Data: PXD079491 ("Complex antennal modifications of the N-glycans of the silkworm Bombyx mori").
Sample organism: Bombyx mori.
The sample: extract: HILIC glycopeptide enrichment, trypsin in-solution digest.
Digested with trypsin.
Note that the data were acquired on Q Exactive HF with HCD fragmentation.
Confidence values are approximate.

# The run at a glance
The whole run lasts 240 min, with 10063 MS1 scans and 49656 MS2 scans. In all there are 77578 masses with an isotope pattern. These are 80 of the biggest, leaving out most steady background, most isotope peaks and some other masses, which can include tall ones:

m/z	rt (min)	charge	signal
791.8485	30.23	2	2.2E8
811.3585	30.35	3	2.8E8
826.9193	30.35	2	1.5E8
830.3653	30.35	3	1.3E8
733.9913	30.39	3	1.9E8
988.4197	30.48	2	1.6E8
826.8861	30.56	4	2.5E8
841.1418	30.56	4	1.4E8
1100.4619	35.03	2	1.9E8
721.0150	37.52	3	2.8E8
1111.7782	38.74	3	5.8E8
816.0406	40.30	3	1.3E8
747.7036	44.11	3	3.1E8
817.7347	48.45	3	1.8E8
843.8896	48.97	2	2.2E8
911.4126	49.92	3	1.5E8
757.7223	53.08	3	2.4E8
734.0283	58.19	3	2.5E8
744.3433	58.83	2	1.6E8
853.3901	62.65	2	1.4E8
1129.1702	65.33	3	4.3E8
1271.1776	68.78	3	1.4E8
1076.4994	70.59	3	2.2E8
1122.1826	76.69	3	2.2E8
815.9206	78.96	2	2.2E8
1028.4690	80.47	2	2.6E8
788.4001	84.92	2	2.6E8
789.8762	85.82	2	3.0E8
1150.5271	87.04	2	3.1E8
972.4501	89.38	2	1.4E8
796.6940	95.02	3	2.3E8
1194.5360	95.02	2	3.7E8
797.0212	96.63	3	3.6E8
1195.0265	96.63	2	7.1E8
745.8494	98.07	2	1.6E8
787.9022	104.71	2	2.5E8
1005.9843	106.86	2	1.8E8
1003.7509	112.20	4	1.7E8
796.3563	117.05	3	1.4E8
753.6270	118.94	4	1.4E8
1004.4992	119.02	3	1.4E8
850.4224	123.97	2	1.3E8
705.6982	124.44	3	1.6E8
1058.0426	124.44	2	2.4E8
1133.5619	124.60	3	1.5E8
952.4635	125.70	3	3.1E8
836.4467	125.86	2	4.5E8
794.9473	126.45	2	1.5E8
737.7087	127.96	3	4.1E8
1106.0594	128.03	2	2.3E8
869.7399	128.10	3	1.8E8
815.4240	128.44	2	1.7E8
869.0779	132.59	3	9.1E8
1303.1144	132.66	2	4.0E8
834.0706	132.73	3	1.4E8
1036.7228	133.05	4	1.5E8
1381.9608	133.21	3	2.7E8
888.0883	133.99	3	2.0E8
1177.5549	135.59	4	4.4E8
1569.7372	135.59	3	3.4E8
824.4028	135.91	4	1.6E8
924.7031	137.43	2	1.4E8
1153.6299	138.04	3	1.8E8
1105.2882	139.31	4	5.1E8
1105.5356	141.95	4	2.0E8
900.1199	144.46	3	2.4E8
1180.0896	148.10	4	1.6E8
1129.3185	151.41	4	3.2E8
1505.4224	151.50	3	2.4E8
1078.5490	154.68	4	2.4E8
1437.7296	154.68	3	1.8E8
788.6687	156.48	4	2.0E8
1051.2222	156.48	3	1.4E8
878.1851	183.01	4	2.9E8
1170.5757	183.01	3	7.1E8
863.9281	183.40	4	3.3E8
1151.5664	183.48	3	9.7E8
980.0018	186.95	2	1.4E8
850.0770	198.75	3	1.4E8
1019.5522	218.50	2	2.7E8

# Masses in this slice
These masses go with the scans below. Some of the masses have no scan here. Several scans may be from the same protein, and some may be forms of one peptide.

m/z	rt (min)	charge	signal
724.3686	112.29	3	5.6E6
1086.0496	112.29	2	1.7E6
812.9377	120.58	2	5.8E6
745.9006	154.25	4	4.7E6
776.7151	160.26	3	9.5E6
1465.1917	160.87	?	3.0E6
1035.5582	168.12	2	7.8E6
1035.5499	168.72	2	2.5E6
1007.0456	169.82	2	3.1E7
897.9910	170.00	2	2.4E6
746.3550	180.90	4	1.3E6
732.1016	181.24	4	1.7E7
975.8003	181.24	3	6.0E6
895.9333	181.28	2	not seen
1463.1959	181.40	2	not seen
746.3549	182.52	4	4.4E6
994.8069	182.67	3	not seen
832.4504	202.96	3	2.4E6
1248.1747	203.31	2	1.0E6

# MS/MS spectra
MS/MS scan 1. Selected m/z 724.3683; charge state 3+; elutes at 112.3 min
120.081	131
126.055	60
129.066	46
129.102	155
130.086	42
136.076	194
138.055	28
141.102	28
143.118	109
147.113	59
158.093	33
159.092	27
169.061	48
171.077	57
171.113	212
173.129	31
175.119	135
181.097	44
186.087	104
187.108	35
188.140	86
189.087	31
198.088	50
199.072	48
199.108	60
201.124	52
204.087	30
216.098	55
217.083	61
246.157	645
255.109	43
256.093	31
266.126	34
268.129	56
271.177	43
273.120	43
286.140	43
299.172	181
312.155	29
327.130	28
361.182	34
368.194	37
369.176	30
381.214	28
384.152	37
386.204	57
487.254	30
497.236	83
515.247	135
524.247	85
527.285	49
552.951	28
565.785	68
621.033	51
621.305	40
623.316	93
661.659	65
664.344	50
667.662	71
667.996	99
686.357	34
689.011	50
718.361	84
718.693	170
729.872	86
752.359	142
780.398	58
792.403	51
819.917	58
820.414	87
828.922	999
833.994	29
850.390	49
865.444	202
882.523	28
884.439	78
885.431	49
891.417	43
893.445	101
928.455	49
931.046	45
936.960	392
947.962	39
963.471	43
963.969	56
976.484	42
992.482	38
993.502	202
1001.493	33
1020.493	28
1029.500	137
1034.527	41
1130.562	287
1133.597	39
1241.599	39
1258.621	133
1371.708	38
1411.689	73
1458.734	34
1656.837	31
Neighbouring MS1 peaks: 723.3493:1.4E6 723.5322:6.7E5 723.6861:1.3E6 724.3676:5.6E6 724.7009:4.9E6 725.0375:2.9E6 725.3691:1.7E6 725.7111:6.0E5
Best candidate: LGQSEPTSLQHQLEVYDAR
Certainty: almost certain
From: transketolase (692848, Q2F645)
Fragment matches: 175.119 -> y1; 246.157 -> y2; 361.182 -> y3; 181.097 -> y3^2; 524.247 -> y4; 623.316 -> y5; 752.359 -> y6; 865.444 -> y7; 993.502 -> y8; 1130.562 -> y9; 565.785 -> y9^2; 1258.621 -> y10; 1371.708 -> y11; 686.357 -> y11^2; 1458.734 -> y12; 729.872 -> y12^2; 780.398 -> y13^2; 1656.837 -> y14; 828.922 -> y14^2; 893.445 -> y15^2; 936.960 -> y16^2; 667.662 -> y17^3; 1029.500 -> y18^2; 171.113 -> b2; 299.172 -> b3; 386.204 -> b4; 515.247 -> b5; 963.471 -> b17^2; 158.093 -> y1-NH3; 976.484 -> y8-NH3; 1241.599 -> y10-NH3; 621.305 -> y10-NH3^2; 819.917 -> y14-H2O^2; 820.414 -> y14-NH3^2; 884.439 -> y15-H2O^2; 928.455 -> y16-NH3^2; 992.482 -> y17-NH3^2; 1020.493 -> y18-H2O^2; 368.194 -> b4-H2O; 369.176 -> b4-NH3; 497.236 -> b5-H2O; 143.118 -> a2; 271.177 -> a3; 487.254 -> a5; 718.361 -> precursor-H2O^3; 718.693 -> precursor-NH3^3; 171.077 -> int(TS-H2O); 173.129 -> int(SL-CO); 186.087 -> int(GQ); 189.087 -> int(TS); 198.088 -> int(QS-H2O); 199.072 -> int(SE-H2O); 199.108 -> int(PT); 201.124 -> int(SL); 216.098 -> int(QS); 217.083 -> int(SE); 255.109 -> int(GQS-H2O); 266.126 -> int(QH); 268.129 -> int(PTS-H2O); 273.120 -> int(GQS); 286.140 -> int(PTS); 527.285 -> int(PTSLQ); 664.344 -> int(PTSLQH); 136.076 -> Y immonium; 667.996 -> y17^3 iso1; 963.969 -> b17^2 iso1

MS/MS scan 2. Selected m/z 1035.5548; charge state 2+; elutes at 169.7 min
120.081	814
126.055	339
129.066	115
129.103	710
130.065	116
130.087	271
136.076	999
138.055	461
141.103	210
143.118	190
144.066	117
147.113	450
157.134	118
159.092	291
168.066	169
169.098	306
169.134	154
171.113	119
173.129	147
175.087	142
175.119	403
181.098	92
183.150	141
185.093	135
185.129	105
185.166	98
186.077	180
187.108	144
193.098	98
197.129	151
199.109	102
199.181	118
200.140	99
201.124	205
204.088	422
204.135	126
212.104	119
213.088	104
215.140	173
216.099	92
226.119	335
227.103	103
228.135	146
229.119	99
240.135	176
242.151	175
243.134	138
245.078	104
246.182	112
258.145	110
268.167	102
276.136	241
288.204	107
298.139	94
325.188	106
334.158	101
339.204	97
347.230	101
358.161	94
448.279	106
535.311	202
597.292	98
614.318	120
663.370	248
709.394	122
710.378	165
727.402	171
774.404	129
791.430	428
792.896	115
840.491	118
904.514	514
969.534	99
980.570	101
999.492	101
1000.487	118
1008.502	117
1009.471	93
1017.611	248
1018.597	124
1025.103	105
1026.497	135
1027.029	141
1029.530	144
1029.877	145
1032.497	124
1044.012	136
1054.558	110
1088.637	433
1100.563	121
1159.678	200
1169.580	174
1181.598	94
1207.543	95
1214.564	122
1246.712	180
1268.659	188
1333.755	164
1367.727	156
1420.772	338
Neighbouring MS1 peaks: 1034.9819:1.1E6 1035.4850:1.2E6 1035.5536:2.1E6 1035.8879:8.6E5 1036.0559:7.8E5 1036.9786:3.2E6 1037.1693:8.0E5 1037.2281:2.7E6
Best candidate: AFGLNSLVVDGH[Carbamidomethyl]DVTELVK
Certainty: less likely
From: transketolase (692848, Q2F645), if the peptide is right
Fragment matches: 147.113 -> y1; 246.182 -> y2; 1054.558 -> y9; 1169.580 -> y10; 1268.659 -> y11; 1367.727 -> y12; 276.136 -> b3; 129.103 -> y1-H2O; 130.087 -> y1-NH3; 1027.029 -> precursor-NH3^2; 120.081 -> F immonium

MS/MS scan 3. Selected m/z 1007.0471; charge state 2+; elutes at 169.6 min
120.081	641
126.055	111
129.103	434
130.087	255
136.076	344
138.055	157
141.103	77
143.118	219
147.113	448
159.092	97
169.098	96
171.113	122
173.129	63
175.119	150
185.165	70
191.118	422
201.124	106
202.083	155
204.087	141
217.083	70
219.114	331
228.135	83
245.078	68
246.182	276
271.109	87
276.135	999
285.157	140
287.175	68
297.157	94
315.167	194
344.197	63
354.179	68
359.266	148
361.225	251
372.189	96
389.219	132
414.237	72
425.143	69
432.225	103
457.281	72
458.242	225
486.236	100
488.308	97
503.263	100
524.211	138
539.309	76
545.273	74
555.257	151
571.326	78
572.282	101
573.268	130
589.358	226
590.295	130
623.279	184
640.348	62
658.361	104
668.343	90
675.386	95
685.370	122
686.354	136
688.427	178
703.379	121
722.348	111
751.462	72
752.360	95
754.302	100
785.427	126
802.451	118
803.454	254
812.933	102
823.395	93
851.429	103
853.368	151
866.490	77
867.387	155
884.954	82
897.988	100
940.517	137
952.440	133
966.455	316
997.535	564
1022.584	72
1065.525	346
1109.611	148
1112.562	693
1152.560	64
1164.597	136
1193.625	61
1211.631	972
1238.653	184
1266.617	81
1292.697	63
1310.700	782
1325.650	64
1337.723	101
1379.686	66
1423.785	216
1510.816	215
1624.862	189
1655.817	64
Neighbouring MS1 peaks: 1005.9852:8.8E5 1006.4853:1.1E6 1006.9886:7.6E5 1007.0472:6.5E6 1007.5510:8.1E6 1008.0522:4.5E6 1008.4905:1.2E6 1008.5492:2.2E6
Best candidate: AFGLNSLVVDGHDVTELVK
Certainty: almost certain
From: transketolase (692848, Q2F645)
Fragment matches: 147.113 -> y1; 246.182 -> y2; 359.266 -> y3; 488.308 -> y4; 589.358 -> y5; 688.427 -> y6; 803.454 -> y7; 940.517 -> y8; 997.535 -> y9; 1112.562 -> y10; 1211.631 -> y11; 1310.700 -> y12; 1423.785 -> y13; 1510.816 -> y14; 1624.862 -> y15; 812.933 -> y15^2; 897.988 -> y17^2; 219.114 -> b2; 276.135 -> b3; 389.219 -> b4; 503.263 -> b5; 590.295 -> b6; 703.379 -> b7; 802.451 -> b8; 1325.650 -> b13; 129.103 -> y1-H2O; 130.087 -> y1-NH3; 1193.625 -> y11-H2O; 1292.697 -> y12-H2O; 486.236 -> b5-NH3; 572.282 -> b6-H2O; 573.268 -> b6-NH3; 685.370 -> b7-H2O; 686.354 -> b7-NH3; 785.427 -> b8-NH3; 191.118 -> a2; 361.225 -> a4; 675.386 -> a7; 143.118 -> int(GL-CO); 171.113 -> int(GL); 173.129 -> int(SL-CO); 201.124 -> int(SL); 202.083 -> int(NS); 228.135 -> int(LN); 285.157 -> int(GLN); 297.157 -> int(LNS-H2O); 315.167 -> int(LNS); 372.189 -> int(GLNS); 414.237 -> int(NSLV); 425.143 -> int(DGHD); 432.225 -> int(FGLN); 120.081 -> F immonium

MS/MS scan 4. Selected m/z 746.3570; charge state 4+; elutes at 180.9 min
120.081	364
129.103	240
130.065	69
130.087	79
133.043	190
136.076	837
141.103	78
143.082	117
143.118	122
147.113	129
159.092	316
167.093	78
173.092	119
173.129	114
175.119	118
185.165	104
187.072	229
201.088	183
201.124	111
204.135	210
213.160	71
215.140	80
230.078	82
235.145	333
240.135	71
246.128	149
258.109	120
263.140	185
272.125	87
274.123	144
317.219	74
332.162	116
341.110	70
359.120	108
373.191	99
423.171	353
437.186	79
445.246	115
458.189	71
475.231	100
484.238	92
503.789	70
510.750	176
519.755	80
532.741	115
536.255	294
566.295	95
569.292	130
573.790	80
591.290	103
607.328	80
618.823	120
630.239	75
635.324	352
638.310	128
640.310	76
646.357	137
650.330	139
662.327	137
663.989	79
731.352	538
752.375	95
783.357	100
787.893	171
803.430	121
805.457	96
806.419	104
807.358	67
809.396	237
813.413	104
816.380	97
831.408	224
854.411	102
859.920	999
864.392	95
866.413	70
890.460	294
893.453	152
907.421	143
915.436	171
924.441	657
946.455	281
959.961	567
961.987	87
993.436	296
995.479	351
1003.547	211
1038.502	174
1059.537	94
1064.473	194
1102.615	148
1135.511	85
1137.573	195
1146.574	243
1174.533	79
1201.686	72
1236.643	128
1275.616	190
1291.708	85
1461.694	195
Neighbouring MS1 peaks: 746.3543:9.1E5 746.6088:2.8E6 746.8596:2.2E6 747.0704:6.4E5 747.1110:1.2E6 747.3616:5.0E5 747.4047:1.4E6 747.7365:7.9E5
Best candidate: VYC[Carbamidomethyl]LVGDGEAAEGSIWESLHFASH[Carbamidomethyl]YK
Certainty: more likely than not
From: transketolase (692848, Q2F645), if the peptide is right
Fragment matches: 147.113 -> y1; 591.290 -> y4; 662.327 -> y5; 809.396 -> y6; 946.455 -> y7; 1059.537 -> y8; 1146.574 -> y9; 573.790 -> y9^2; 1275.616 -> y10; 638.310 -> y10^2; 1461.694 -> y11; 731.352 -> y11^2; 787.893 -> y12^2; 831.408 -> y13^2; 859.920 -> y14^2; 924.441 -> y15^2; 959.961 -> y16^2; 640.310 -> y16^3; 995.479 -> y17^2; 663.989 -> y17^3; 1174.533 -> y21^2; 783.357 -> y21^3; 816.380 -> y22^3; 907.421 -> y24^3; 263.140 -> b2; 423.171 -> b3; 536.255 -> b4; 635.324 -> b5; 864.392 -> b8; 993.436 -> b9; 1064.473 -> b10; 1135.511 -> b11; 129.103 -> y1-H2O; 130.087 -> y1-NH3; 915.436 -> y15-H2O^2; 235.145 -> a2; 607.328 -> a5; 143.082 -> int(AA); 173.092 -> int(EA-CO); 173.129 -> int(SI-CO); 185.165 -> int(LV-CO); 187.072 -> int(GE); 201.088 -> int(EA); 201.124 -> int(SI); 213.160 -> int(LV); 230.078 -> int(GDG); 246.128 -> int(C[Carbamidomethyl]L-CO); 258.109 -> int(GEA); 272.125 -> int(VGD); 274.123 -> int(C[Carbamidomethyl]L); 359.120 -> int(GDGE); 373.191 -> int(C[Carbamidomethyl]LV); 437.186 -> int(YC[Carbamidomethyl]L); 120.081 -> F immonium; 133.043 -> C(cam) immonium; 136.076 -> Y immonium; 159.092 -> W immonium

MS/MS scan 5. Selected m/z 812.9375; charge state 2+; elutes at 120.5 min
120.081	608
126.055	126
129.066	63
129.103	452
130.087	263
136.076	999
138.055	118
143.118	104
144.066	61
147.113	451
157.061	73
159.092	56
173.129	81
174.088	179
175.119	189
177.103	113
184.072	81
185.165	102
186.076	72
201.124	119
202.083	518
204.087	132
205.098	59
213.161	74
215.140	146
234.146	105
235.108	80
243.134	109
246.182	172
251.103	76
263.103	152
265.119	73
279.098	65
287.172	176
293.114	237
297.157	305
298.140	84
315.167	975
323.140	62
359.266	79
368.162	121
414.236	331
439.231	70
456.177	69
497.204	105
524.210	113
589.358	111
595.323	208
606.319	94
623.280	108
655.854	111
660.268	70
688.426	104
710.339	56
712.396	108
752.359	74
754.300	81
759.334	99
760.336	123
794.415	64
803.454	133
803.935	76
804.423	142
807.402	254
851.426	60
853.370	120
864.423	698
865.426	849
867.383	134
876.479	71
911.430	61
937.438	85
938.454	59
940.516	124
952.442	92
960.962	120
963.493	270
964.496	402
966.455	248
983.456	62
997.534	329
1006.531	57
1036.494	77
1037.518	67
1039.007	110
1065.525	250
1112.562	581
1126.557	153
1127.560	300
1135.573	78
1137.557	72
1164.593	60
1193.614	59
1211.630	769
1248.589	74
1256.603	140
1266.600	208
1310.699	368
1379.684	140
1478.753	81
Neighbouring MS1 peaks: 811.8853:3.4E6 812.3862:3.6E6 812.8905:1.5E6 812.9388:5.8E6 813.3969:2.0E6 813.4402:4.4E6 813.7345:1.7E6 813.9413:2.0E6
Compared with scan 3, the neutral mass is about 388.22 Da lighter. Recurring here: scan 3's y5, y6, y7, y8, y9, y10, y11 and y12. Shifted by that mass: that scan's b7 to 315.167 (b3 here), b8 to 414.236 (b4 here), b13 to 937.438 (b9 here).
Best candidate: NSLVVDGHDVTELVK
Certainty: almost certain
From: transketolase (692848, Q2F645)
Fragment matches: 147.113 -> y1; 246.182 -> y2; 359.266 -> y3; 589.358 -> y5; 688.426 -> y6; 803.454 -> y7; 940.516 -> y8; 997.534 -> y9; 1112.562 -> y10; 1211.630 -> y11; 606.319 -> y11^2; 1310.699 -> y12; 655.854 -> y12^2; 712.396 -> y13^2; 202.083 -> b2; 315.167 -> b3; 414.236 -> b4; 937.438 -> b9; 1137.557 -> b11; 1266.600 -> b12; 1379.684 -> b13; 1478.753 -> b14; 129.103 -> y1-H2O; 130.087 -> y1-NH3; 1193.614 -> y11-H2O; 184.072 -> b2-H2O; 297.157 -> b3-H2O; 298.140 -> b3-NH3; 1248.589 -> b12-H2O; 174.088 -> a2; 287.172 -> a3; 803.935 -> precursor-H2O^2; 804.423 -> precursor-NH3^2; 173.129 -> int(SL-CO); 185.165 -> int(LV-CO); 201.124 -> int(SL); 213.161 -> int(LV); 215.140 -> int(EL-CO); 243.134 -> int(EL)

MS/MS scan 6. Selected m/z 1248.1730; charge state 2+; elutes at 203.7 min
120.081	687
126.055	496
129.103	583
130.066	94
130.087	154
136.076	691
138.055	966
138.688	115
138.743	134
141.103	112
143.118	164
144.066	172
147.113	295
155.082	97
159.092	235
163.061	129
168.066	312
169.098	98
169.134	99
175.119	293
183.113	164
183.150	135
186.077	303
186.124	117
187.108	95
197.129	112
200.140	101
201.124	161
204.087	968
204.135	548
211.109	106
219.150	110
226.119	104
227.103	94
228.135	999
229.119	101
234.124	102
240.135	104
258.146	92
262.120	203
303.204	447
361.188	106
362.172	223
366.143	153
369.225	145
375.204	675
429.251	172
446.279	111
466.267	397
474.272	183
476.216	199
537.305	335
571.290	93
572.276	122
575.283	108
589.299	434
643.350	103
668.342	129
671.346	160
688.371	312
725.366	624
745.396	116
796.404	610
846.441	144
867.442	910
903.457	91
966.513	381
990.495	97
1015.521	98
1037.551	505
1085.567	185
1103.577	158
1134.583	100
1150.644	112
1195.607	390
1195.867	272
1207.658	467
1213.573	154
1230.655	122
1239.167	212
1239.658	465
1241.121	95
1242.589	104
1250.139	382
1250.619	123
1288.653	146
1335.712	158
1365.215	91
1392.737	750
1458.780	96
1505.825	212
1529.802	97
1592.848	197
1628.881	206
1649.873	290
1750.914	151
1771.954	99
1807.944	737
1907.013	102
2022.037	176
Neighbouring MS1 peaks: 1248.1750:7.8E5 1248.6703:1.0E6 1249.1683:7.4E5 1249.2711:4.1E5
Best candidate: LNFVDVGTGSLGQGLAVAAGMAYVGK
Certainty: almost certain
From: transketolase (692848, Q2F645)
Fragment matches: 147.113 -> y1; 204.135 -> y2; 303.204 -> y3; 466.267 -> y4; 537.305 -> y5; 668.342 -> y6; 725.366 -> y7; 796.404 -> y8; 867.442 -> y9; 966.513 -> y10; 1037.551 -> y11; 1150.644 -> y12; 1207.658 -> y13; 1335.712 -> y14; 1392.737 -> y15; 1505.825 -> y16; 1592.848 -> y17; 1649.873 -> y18; 1750.914 -> y19; 1807.944 -> y20; 1907.013 -> y21; 2022.037 -> y22; 1134.583 -> y24^2; 228.135 -> b2; 375.204 -> b3; 474.272 -> b4; 589.299 -> b5; 688.371 -> b6; 745.396 -> b7; 846.441 -> b8; 903.457 -> b9; 990.495 -> b10; 1103.577 -> b11; 1288.653 -> b13; 1458.780 -> b15; 1529.802 -> b16; 1628.881 -> b17; 129.103 -> y1-H2O; 130.087 -> y1-NH3; 186.124 -> y2-H2O; 187.108 -> y2-NH3; 211.109 -> b2-NH3; 571.290 -> b5-H2O; 572.276 -> b5-NH3; 671.346 -> b6-NH3; 1085.567 -> b11-H2O; 200.140 -> a2; 446.279 -> a4; 183.113 -> int(SL-H2O); 201.124 -> int(SL); 234.124 -> int(NF-CO); 240.135 -> int(VGT-H2O); 258.146 -> int(VGT); 262.120 -> int(NF); 361.188 -> int(NFV); 362.172 -> int(FVD); 476.216 -> int(NFVD); 120.081 -> F immonium; 136.076 -> Y immonium

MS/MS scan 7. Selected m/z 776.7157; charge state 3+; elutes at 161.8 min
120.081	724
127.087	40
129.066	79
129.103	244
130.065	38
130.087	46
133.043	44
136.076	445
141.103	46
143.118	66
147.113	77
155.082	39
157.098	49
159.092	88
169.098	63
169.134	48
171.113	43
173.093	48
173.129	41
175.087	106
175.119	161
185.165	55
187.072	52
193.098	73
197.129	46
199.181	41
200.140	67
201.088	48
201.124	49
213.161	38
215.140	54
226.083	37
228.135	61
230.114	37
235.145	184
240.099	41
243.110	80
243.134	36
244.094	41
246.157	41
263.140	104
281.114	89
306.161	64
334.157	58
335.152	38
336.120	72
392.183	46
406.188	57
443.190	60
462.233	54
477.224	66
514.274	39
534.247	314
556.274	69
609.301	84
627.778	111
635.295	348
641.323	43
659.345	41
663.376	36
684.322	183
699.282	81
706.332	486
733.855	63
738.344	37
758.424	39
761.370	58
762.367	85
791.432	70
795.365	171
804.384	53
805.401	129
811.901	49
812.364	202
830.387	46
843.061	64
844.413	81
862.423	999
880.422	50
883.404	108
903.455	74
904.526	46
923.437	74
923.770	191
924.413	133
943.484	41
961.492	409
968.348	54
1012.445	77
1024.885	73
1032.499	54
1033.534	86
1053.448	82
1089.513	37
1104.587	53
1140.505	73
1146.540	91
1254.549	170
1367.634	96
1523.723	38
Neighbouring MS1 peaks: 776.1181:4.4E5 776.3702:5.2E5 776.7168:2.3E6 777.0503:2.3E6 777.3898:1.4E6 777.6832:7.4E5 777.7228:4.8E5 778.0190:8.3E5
Best candidate: YVEC[Carbamidomethyl]FIAEQNLVGVATGAAC[Carbamidomethyl]R
Certainty: almost certain
From: transketolase (692848, Q2F645)
Fragment matches: 175.119 -> y1; 335.152 -> y2; 406.188 -> y3; 477.224 -> y4; 534.247 -> y5; 635.295 -> y6; 706.332 -> y7; 805.401 -> y8; 862.423 -> y9; 961.492 -> y10; 263.140 -> b2; 392.183 -> b3; 699.282 -> b5; 812.364 -> b6; 883.404 -> b7; 1012.445 -> b8; 1140.505 -> b9; 1254.549 -> b10; 1367.634 -> b11; 1523.723 -> b13; 844.413 -> y9-H2O; 943.484 -> y10-H2O; 235.145 -> a2; 129.066 -> int(GA); 129.103 -> int(VG-CO); 143.118 -> int(VA-CO); 155.082 -> int(AT-H2O); 157.098 -> int(VG); 171.113 -> int(VA); 173.093 -> int(AT); 185.165 -> int(LV-CO); 200.140 -> int(NL-CO); 201.088 -> int(AE); 213.161 -> int(LV); 228.135 -> int(NL); 230.114 -> int(ATG); 243.110 -> int(QN); 443.190 -> int(AEQN); 120.081 -> F immonium; 133.043 -> C(cam) immonium; 136.076 -> Y immonium

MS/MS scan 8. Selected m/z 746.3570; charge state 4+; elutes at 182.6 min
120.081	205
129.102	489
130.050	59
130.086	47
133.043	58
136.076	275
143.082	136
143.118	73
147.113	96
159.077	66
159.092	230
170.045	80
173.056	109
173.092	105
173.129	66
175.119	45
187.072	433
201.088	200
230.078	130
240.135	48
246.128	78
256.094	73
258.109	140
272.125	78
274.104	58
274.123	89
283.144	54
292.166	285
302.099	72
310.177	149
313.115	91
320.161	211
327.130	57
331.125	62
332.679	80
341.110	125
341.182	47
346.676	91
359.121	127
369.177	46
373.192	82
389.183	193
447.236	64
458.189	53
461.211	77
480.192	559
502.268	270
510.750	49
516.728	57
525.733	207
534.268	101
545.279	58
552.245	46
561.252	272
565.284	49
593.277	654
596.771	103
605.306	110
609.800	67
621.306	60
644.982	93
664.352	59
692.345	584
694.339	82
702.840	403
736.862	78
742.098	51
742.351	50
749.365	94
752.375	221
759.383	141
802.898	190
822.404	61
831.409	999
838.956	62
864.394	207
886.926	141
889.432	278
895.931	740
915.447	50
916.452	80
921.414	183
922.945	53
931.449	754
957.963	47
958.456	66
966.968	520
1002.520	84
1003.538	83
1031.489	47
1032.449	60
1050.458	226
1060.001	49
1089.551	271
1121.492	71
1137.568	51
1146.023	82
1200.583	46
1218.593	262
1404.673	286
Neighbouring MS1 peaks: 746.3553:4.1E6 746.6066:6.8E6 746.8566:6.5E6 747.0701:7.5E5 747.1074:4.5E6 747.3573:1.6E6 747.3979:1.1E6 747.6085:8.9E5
Best candidate: [Carbamidomethyl]-VYC[Carbamidomethyl]LVGDGEAAEGSIWESLHFASHYK
Certainty: more likely than not
From: transketolase (692848, Q2F645), if the peptide is right
Fragment matches: 147.113 -> y1; 310.177 -> y2; 447.236 -> y3; 534.268 -> y4; 605.306 -> y5; 752.375 -> y6; 889.432 -> y7; 1002.520 -> y8; 1089.551 -> y9; 545.279 -> y9^2; 1218.593 -> y10; 609.800 -> y10^2; 1404.673 -> y11; 702.840 -> y11^2; 759.383 -> y12^2; 802.898 -> y13^2; 831.409 -> y14^2; 895.931 -> y15^2; 931.449 -> y16^2; 621.306 -> y16^3; 966.968 -> y17^2; 644.982 -> y17^3; 1031.489 -> y18^2; 1060.001 -> y19^2; 1146.023 -> y21^2; 320.161 -> b2; 480.192 -> b3; 593.277 -> b4; 692.345 -> b5; 749.365 -> b6; 864.394 -> b7; 921.414 -> b8; 1050.458 -> b9; 1121.492 -> b10; 130.086 -> y1-NH3; 1200.583 -> y10-H2O; 822.404 -> y14-H2O^2; 886.926 -> y15-H2O^2; 957.963 -> y17-H2O^2; 958.456 -> y17-NH3^2; 1032.449 -> b9-H2O; 129.102 -> a1; 292.166 -> a2; 565.284 -> a4; 664.352 -> a5; 742.098 -> precursor-NH3^4; 143.082 -> int(AA); 159.077 -> int(AS); 173.056 -> int(GD); 173.092 -> int(EA-CO); 187.072 -> int(GE); 201.088 -> int(EA); 230.078 -> int(GDG); 246.128 -> int(C[Carbamidomethyl]L-CO); 256.094 -> int(EGS-H2O); 258.109 -> int(GEA); 272.125 -> int(VGD); 274.104 -> int(EGS); 274.123 -> int(C[Carbamidomethyl]L); 302.099 -> int(DGE); 359.121 -> int(GDGE); 373.192 -> int(C[Carbamidomethyl]LV); 120.081 -> F immonium; 133.043 -> C(cam) immonium; 136.076 -> Y immonium; 159.092 -> W immonium; 742.351 -> precursor-NH3^4 iso1

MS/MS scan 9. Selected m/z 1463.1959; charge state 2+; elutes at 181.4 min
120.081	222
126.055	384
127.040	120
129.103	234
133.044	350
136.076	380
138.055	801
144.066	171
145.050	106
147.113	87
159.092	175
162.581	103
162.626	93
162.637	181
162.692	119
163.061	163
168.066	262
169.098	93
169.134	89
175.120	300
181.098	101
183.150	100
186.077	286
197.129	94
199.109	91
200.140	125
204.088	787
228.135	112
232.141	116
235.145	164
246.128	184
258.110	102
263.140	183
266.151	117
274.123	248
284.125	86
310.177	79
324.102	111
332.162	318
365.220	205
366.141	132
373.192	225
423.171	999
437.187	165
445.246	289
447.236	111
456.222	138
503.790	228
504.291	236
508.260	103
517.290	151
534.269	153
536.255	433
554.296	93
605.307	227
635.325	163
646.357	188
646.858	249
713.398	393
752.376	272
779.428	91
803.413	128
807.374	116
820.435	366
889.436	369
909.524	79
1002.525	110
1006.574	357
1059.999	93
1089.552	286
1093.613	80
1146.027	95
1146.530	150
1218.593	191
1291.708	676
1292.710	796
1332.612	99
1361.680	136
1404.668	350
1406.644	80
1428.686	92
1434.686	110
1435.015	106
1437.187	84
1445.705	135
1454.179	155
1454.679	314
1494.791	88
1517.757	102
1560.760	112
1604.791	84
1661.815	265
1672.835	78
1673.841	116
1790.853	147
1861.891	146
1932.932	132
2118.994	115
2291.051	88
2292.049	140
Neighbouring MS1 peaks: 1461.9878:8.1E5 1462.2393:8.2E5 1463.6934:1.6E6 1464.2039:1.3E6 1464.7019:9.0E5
Best candidate: VYC[Carbamidomethyl]LVGDGEAAEGSIWESLHFASHYK
Certainty: almost certain
From: transketolase (692848, Q2F645)
Fragment matches: 147.113 -> y1; 310.177 -> y2; 447.236 -> y3; 534.269 -> y4; 605.307 -> y5; 752.376 -> y6; 889.436 -> y7; 1002.525 -> y8; 1089.552 -> y9; 1218.593 -> y10; 1404.668 -> y11; 1517.757 -> y12; 1604.791 -> y13; 1661.815 -> y14; 1790.853 -> y15; 1861.891 -> y16; 1932.932 -> y17; 2118.994 -> y19; 1059.999 -> y19^2; 2291.051 -> y21; 1146.027 -> y21^2; 263.140 -> b2; 423.171 -> b3; 536.255 -> b4; 635.325 -> b5; 807.374 -> b7; 129.103 -> y1-H2O; 235.145 -> a2; 508.260 -> a4; 1454.179 -> precursor-H2O^2; 1454.679 -> precursor-NH3^2; 258.110 -> int(GEA); 373.192 -> int(C[Carbamidomethyl]LV); 437.187 -> int(YC[Carbamidomethyl]L); 120.081 -> F immonium; 133.044 -> C(cam) immonium; 136.076 -> Y immonium; 159.092 -> W immonium; 1146.530 -> y21^2 iso1; 2292.049 -> y21 iso1

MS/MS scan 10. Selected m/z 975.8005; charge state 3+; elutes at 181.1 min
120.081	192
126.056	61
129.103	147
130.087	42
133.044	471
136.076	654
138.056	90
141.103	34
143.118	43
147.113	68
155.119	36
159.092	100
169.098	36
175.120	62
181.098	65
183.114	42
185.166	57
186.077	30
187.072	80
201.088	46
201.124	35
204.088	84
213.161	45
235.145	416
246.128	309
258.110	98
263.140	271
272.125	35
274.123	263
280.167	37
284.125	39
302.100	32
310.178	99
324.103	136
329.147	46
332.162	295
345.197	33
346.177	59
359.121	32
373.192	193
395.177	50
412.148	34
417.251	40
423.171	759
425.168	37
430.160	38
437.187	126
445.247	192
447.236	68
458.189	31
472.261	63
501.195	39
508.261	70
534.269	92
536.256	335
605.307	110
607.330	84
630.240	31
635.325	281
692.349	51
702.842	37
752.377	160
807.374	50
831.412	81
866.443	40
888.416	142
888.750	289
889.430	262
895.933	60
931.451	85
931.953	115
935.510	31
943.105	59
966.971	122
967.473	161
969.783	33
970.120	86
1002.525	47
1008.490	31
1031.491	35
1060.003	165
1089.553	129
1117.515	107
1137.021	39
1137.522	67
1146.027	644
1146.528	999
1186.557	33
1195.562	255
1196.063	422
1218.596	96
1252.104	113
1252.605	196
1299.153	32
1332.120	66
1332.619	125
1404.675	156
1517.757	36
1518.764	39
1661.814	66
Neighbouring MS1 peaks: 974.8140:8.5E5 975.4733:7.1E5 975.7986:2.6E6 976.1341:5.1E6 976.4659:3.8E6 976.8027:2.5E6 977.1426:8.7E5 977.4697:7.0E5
Same neutral mass as scan 9, at another charge and at about the same time. Shared peaks include scan 9's y8, y9, y10, y11, y12, y14, y19^2 and y21^2.
Best candidate: VYC[Carbamidomethyl]LVGDGEAAEGSIWESLHFASHYK
Certainty: almost certain
From: transketolase (692848, Q2F645)
Fragment matches: 147.113 -> y1; 310.178 -> y2; 447.236 -> y3; 534.269 -> y4; 605.307 -> y5; 752.377 -> y6; 889.430 -> y7; 1002.525 -> y8; 1089.553 -> y9; 1218.596 -> y10; 1404.675 -> y11; 702.842 -> y11^2; 1517.757 -> y12; 1661.814 -> y14; 831.412 -> y14^2; 895.933 -> y15^2; 931.451 -> y16^2; 966.971 -> y17^2; 1031.491 -> y18^2; 1060.003 -> y19^2; 1117.515 -> y20^2; 1146.027 -> y21^2; 1195.562 -> y22^2; 1252.104 -> y23^2; 1332.120 -> y24^2; 888.416 -> y24^3; 263.140 -> b2; 423.171 -> b3; 536.256 -> b4; 635.325 -> b5; 692.349 -> b6; 807.374 -> b7; 129.103 -> y1-H2O; 130.087 -> y1-NH3; 1137.021 -> y21-H2O^2; 1137.522 -> y21-NH3^2; 1186.557 -> y22-H2O^2; 235.145 -> a2; 395.177 -> a3; 508.261 -> a4; 607.330 -> a5; 969.783 -> precursor-H2O^3; 970.120 -> precursor-NH3^3; 183.114 -> int(SI-H2O); 185.166 -> int(LV-CO); 187.072 -> int(GE); 201.088 -> int(EA); 201.124 -> int(SI); 213.161 -> int(LV); 246.128 -> int(C[Carbamidomethyl]L-CO); 258.110 -> int(GEA); 272.125 -> int(VGD); 274.123 -> int(C[Carbamidomethyl]L); 302.100 -> int(DGE); 324.103 -> int(YC[Carbamidomethyl]); 329.147 -> int(VGDG); 359.121 -> int(GDGE); 373.192 -> int(C[Carbamidomethyl]LV); 437.187 -> int(YC[Carbamidomethyl]L); 120.081 -> F immonium; 133.044 -> C(cam) immonium; 136.076 -> Y immonium; 159.092 -> W immonium; 888.750 -> y24^3 iso1; 931.953 -> y16^2 iso1; 967.473 -> y17^2 iso1; 1146.528 -> y21^2 iso1; 1196.063 -> y22^2 iso1; 1252.605 -> y23^2 iso1; 1332.619 -> y24^2 iso1; 1518.764 -> y12 iso1

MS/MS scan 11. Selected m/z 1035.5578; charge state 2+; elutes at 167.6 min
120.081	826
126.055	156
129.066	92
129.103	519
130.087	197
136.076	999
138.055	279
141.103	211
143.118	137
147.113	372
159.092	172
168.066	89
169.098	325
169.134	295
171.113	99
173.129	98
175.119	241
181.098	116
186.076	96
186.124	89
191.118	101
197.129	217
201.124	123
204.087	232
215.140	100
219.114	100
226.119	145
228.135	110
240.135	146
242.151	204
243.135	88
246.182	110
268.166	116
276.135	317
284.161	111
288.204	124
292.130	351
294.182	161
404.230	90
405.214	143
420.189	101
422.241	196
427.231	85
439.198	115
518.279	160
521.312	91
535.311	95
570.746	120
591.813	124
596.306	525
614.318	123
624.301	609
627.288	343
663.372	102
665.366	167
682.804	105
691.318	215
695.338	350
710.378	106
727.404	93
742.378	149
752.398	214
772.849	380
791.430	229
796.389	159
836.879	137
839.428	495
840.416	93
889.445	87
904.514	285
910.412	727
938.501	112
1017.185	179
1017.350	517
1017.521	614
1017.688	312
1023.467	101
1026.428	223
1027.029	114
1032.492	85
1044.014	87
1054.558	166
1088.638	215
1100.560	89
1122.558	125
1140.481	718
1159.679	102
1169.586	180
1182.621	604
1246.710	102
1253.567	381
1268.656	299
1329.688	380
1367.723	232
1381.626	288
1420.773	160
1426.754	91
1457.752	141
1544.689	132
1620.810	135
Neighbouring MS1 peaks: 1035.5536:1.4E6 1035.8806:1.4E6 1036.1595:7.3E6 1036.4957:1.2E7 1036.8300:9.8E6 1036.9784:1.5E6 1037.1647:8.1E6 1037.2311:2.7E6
Best candidate: AFGLNSLVVDGH[Carbamidomethyl]DVTELVK
Certainty: less likely
From: transketolase (692848, Q2F645), if the peptide is right
Fragment matches: 147.113 -> y1; 246.182 -> y2; 1054.558 -> y9; 1169.586 -> y10; 1268.656 -> y11; 1367.723 -> y12; 219.114 -> b2; 276.135 -> b3; 129.103 -> y1-H2O; 130.087 -> y1-NH3; 191.118 -> a2; 1027.029 -> precursor-NH3^2; 120.081 -> F immonium

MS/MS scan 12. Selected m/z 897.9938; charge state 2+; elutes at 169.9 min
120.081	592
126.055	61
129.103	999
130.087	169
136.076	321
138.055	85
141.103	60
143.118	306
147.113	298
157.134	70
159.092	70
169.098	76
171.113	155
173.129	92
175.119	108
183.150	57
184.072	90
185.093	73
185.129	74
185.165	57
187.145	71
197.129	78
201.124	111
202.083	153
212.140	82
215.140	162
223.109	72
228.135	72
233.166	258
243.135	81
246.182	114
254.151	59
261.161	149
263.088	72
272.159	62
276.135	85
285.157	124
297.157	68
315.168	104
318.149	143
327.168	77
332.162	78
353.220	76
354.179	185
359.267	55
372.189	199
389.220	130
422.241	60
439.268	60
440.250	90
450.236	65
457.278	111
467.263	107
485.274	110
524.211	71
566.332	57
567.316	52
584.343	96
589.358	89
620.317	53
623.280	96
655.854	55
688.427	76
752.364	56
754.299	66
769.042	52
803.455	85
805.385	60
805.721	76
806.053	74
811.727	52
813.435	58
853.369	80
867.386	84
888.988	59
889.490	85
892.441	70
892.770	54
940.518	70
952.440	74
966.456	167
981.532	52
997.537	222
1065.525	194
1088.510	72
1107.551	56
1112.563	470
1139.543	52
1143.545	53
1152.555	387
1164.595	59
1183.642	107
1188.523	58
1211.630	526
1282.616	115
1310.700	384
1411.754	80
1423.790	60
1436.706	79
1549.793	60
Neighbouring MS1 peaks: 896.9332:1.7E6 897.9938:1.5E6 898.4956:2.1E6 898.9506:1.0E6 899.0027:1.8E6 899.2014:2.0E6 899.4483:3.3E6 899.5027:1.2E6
Against scan 5, this peptide measures about 170.11 Da heavier. The peaks in common include scan 5's y6, y7, y8, y9, y10, y11, y12 and y12^2. Moved by the same mass: scan 5's b2 to 372.189 (b4 here), b3 to 485.274 (b5 here), b4 to 584.343 (b6 here), b9 to 1107.551 (b11 here), b12 to 1436.706 (b14 here).
Best candidate: GLNSLVVDGHDVTELVK
Certainty: almost certain
From: transketolase (692848, Q2F645)
Fragment matches: 147.113 -> y1; 246.182 -> y2; 359.267 -> y3; 589.358 -> y5; 688.427 -> y6; 803.455 -> y7; 940.518 -> y8; 997.537 -> y9; 1112.563 -> y10; 1211.630 -> y11; 1310.700 -> y12; 655.854 -> y12^2; 1423.790 -> y13; 171.113 -> b2; 285.157 -> b3; 372.189 -> b4; 485.274 -> b5; 584.343 -> b6; 1107.551 -> b11; 1436.706 -> b14; 1549.793 -> b15; 129.103 -> y1-H2O; 130.087 -> y1-NH3; 354.179 -> b4-H2O; 467.263 -> b5-H2O; 566.332 -> b6-H2O; 567.316 -> b6-NH3; 143.118 -> a2; 457.278 -> a5; 888.988 -> precursor-H2O^2; 297.157 -> int(LNS-H2O); 315.168 -> int(LNS); 889.490 -> precursor-H2O^2 iso1

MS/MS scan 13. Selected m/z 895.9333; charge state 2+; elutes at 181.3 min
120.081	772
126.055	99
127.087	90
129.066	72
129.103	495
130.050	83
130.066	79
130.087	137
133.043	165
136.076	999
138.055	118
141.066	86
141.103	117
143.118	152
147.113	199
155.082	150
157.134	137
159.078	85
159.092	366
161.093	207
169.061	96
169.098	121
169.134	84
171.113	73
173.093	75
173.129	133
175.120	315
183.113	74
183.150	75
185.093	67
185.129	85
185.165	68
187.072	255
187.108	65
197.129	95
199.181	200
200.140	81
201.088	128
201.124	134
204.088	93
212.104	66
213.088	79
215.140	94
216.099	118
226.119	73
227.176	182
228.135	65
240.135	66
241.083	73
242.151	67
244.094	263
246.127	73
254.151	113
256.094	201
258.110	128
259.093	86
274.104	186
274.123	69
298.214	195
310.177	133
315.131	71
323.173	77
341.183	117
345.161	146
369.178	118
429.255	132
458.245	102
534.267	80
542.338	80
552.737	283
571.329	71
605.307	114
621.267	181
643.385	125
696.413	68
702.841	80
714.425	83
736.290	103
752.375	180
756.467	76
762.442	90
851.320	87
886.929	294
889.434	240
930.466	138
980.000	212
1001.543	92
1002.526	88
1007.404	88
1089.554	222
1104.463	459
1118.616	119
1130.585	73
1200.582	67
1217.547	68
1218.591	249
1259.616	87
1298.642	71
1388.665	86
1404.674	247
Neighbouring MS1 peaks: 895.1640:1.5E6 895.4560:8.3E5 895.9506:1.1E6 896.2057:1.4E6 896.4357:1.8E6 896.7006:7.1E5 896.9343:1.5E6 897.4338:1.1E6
Relative to scan 9, the neutral mass is about 1134.53 Da lighter. Shared peaks include that scan's y4, y5, y6, y7, y8, y9, y10 and y11.
Best candidate: EGSIWESLHFASHYK
Certainty: almost certain
From: transketolase (692848, Q2F645)
Fragment matches: 147.113 -> y1; 310.177 -> y2; 534.267 -> y4; 605.307 -> y5; 752.375 -> y6; 889.434 -> y7; 1002.526 -> y8; 1089.554 -> y9; 1218.591 -> y10; 1404.674 -> y11; 702.841 -> y11^2; 187.072 -> b2; 274.104 -> b3; 129.103 -> y1-H2O; 130.087 -> y1-NH3; 1200.582 -> y10-H2O; 169.061 -> b2-H2O; 256.094 -> b3-H2O; 369.178 -> b4-H2O; 159.078 -> a2; 886.929 -> precursor-H2O^2; 120.081 -> F immonium; 136.076 -> Y immonium; 159.092 -> W immonium

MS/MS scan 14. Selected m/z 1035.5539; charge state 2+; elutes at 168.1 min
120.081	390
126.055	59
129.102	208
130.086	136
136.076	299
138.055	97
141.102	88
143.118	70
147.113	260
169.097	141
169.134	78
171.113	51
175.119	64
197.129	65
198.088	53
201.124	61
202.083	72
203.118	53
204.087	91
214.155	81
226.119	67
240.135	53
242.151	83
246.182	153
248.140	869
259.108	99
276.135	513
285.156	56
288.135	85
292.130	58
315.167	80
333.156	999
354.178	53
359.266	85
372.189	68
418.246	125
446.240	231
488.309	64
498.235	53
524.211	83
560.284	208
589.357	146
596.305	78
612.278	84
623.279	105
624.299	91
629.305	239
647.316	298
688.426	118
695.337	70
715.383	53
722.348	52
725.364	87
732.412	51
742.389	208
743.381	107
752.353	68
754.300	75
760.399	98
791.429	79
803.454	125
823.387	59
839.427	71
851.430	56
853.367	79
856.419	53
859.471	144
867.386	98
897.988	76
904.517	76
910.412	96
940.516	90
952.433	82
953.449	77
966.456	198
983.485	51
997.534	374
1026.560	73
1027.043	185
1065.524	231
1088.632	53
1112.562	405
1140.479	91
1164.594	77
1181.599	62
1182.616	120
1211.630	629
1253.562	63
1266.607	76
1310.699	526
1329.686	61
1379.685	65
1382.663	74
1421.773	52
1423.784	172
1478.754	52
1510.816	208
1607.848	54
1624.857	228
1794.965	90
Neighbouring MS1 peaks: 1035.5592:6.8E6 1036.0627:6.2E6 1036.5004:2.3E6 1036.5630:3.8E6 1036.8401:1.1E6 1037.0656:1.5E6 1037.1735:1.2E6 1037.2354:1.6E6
Against scan 3, the neutral mass is about 57.01 Da heavier. Shared peaks include scan 3's y9, y10, y11, y12, y13, y14, y15 and y17^2. Shifted by that mass: that scan's b2 to 276.135, b3 to 333.156, b4 to 446.240, b5 to 560.284, b6 to 647.316.
Best candidate: [Carbamidomethyl]-AFGLNSLVVDGHDVTELVK
Certainty: more likely than not
From: transketolase (692848, Q2F645), if the peptide is right
Fragment matches: 147.113 -> y1; 246.182 -> y2; 359.266 -> y3; 488.309 -> y4; 589.357 -> y5; 688.426 -> y6; 803.454 -> y7; 940.516 -> y8; 997.534 -> y9; 1112.562 -> y10; 1211.630 -> y11; 1310.699 -> y12; 1423.784 -> y13; 1510.816 -> y14; 1624.857 -> y15; 1794.965 -> y17; 897.988 -> y17^2; 276.135 -> b2; 333.156 -> b3; 446.240 -> b4; 560.284 -> b5; 647.316 -> b6; 760.399 -> b7; 859.471 -> b8; 1382.663 -> b13; 856.419 -> b16^2; 129.102 -> y1-H2O; 130.086 -> y1-NH3; 629.305 -> b6-H2O; 742.389 -> b7-H2O; 743.381 -> b7-NH3; 248.140 -> a2; 418.246 -> a4; 1027.043 -> precursor-NH3^2; 143.118 -> int(GL-CO); 171.113 -> int(GL); 201.124 -> int(SL); 202.083 -> int(NS); 285.156 -> int(GLN); 315.167 -> int(LNS); 372.189 -> int(GLNS); 120.081 -> F immonium

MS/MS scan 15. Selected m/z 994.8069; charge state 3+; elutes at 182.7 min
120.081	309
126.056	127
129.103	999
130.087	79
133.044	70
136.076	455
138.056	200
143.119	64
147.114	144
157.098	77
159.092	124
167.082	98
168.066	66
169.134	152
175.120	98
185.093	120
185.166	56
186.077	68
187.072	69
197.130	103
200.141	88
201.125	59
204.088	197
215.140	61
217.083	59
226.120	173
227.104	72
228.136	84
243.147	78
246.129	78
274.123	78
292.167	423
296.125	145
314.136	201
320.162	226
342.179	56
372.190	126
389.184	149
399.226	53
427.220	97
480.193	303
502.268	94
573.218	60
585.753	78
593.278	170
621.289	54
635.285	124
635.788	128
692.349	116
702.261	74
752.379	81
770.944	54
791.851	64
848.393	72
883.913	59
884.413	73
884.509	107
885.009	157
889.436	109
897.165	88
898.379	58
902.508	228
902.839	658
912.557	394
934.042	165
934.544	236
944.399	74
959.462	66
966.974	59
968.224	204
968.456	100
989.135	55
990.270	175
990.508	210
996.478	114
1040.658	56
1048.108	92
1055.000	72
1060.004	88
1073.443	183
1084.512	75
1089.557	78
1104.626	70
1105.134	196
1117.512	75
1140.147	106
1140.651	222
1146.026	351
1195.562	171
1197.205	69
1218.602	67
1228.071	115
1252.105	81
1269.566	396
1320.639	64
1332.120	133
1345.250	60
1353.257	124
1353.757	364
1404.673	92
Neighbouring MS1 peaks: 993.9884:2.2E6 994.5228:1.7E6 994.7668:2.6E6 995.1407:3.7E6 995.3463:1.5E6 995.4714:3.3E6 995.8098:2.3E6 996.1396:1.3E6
Relative to scan 10, this peptide measures about 57.02 Da heavier. The peaks in common include that scan's y11, y17^2, y19^2, y20^2, y21^2, y22^2, y23^2 and y24^2. Moved by the same mass: scan 10's b2 to 320.162, b3 to 480.193, b4 to 593.278, b5 to 692.349.
Best candidate: [Carbamidomethyl]-VYC[Carbamidomethyl]LVGDGEAAEGSIWESLHFASHYK
Certainty: more likely than not
From: transketolase (692848, Q2F645), if the peptide is right
Fragment matches: 147.114 -> y1; 752.379 -> y6; 889.436 -> y7; 1089.557 -> y9; 1218.602 -> y10; 1404.673 -> y11; 966.974 -> y17^2; 1060.004 -> y19^2; 1117.512 -> y20^2; 1146.026 -> y21^2; 1195.562 -> y22^2; 1252.105 -> y23^2; 1332.120 -> y24^2; 157.098 -> b1; 320.162 -> b2; 480.193 -> b3; 593.278 -> b4; 692.349 -> b5; 130.087 -> y1-NH3; 129.103 -> a1; 292.167 -> a2; 989.135 -> precursor-NH3^3; 120.081 -> F immonium; 133.044 -> C(cam) immonium; 136.076 -> Y immonium; 159.092 -> W immonium

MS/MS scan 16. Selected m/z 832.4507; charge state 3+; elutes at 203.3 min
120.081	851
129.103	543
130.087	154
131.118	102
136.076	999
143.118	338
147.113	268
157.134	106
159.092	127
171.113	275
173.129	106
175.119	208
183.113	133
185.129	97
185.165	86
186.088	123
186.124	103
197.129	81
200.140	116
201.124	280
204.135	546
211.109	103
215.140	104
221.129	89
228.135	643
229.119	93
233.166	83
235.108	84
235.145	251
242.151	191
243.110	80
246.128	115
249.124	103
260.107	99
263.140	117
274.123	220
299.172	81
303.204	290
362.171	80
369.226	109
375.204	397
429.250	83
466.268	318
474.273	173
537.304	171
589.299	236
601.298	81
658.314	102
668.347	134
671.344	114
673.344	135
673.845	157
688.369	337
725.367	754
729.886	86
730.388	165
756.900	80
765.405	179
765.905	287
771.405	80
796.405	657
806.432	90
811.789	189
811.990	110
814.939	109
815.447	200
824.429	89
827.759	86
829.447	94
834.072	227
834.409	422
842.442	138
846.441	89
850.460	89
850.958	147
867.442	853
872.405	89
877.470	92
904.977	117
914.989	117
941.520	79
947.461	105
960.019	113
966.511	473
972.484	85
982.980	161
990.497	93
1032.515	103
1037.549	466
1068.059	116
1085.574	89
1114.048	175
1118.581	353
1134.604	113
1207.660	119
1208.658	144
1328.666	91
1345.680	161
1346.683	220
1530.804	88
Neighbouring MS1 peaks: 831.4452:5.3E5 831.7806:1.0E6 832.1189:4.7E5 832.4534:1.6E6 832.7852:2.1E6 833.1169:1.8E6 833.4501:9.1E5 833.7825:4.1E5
The same neutral mass as scan 6, in a different charge state and at about the same time. The peaks in common include scan 6's y5, y6, y7, y8, y9, y10, y11 and y13.
Best candidate: LNFVDVGTGSLGQGLAVAAGMAYVGK
Certainty: almost certain
From: transketolase (692848, Q2F645)
Fragment matches: 147.113 -> y1; 204.135 -> y2; 303.204 -> y3; 466.268 -> y4; 537.304 -> y5; 668.347 -> y6; 725.367 -> y7; 796.405 -> y8; 867.442 -> y9; 966.511 -> y10; 1037.549 -> y11; 1207.660 -> y13; 228.135 -> b2; 375.204 -> b3; 474.273 -> b4; 589.299 -> b5; 688.369 -> b6; 846.441 -> b8; 990.497 -> b10; 1345.680 -> b14; 129.103 -> y1-H2O; 130.087 -> y1-NH3; 186.124 -> y2-H2O; 211.109 -> b2-NH3; 671.344 -> b6-NH3; 972.484 -> b10-H2O; 1085.574 -> b11-H2O; 200.140 -> a2; 143.118 -> int(LG-CO); 157.134 -> int(LA-CO); 171.113 -> int(LG); 173.129 -> int(SL-CO); 183.113 -> int(SL-H2O); 185.129 -> int(LA); 186.088 -> int(GQ); 201.124 -> int(SL); 235.108 -> int(AY); 235.145 -> int(YV-CO); 242.151 -> int(GLA); 243.110 -> int(GQG); 260.107 -> int(AGM); 263.140 -> int(YV); 299.172 -> int(LGQ); 362.171 -> int(FVD); 120.081 -> F immonium; 136.076 -> Y immonium; 1208.658 -> y13 iso1; 1346.683 -> b14 iso1

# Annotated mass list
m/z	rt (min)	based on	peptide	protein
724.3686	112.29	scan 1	LGQSEPTSLQHQLEVYDAR	transketolase (Q2F645)
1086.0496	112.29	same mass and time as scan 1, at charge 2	LGQSEPTSLQHQLEVYDAR	transketolase (Q2F645)
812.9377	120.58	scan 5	NSLVVDGHDVTELVK	transketolase (Q2F645)
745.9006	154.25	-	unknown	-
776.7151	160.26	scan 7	YVEC[Carbamidomethyl]FIAEQNLVGVATGAAC[Carbamidomethyl]R	transketolase (Q2F645)
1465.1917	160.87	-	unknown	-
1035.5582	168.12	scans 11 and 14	[Carbamidomethyl]-AFGLNSLVVDGHDVTELVK (uncertain)	transketolase (Q2F645), if the peptide is right
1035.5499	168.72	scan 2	AFGLNSLVVDGH[Carbamidomethyl]DVTELVK (only a guess)	transketolase (Q2F645), if the peptide is right
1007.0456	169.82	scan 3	AFGLNSLVVDGHDVTELVK	transketolase (Q2F645)
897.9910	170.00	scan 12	GLNSLVVDGHDVTELVK	transketolase (Q2F645)
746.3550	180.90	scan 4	VYC[Carbamidomethyl]LVGDGEAAEGSIWESLHFASH[Carbamidomethyl]YK (uncertain)	transketolase (Q2F645), if the peptide is right
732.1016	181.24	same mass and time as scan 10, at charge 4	VYC[Carbamidomethyl]LVGDGEAAEGSIWESLHFASHYK	transketolase (Q2F645)
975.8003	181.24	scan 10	VYC[Carbamidomethyl]LVGDGEAAEGSIWESLHFASHYK	transketolase (Q2F645)
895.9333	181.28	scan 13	EGSIWESLHFASHYK	transketolase (Q2F645)
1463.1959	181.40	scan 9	VYC[Carbamidomethyl]LVGDGEAAEGSIWESLHFASHYK	transketolase (Q2F645)
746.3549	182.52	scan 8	[Carbamidomethyl]-VYC[Carbamidomethyl]LVGDGEAAEGSIWESLHFASHYK (uncertain)	transketolase (Q2F645), if the peptide is right
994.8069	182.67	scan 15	[Carbamidomethyl]-VYC[Carbamidomethyl]LVGDGEAAEGSIWESLHFASHYK (uncertain)	transketolase (Q2F645), if the peptide is right
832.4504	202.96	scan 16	LNFVDVGTGSLGQGLAVAAGMAYVGK	transketolase (Q2F645)
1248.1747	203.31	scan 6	LNFVDVGTGSLGQGLAVAAGMAYVGK	transketolase (Q2F645)

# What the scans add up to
- Scans 1, 3, 5, 6, 7, 9, 10, 12, 13 and 16: 8 peptides of transketolase (692848, Q2F645). These scans cover residues 112-137, 146-171, 184-202, 205-223 and 359-379 of its 622 residues. Scans 2, 4, 8, 11, 14 and 15 may belong here too.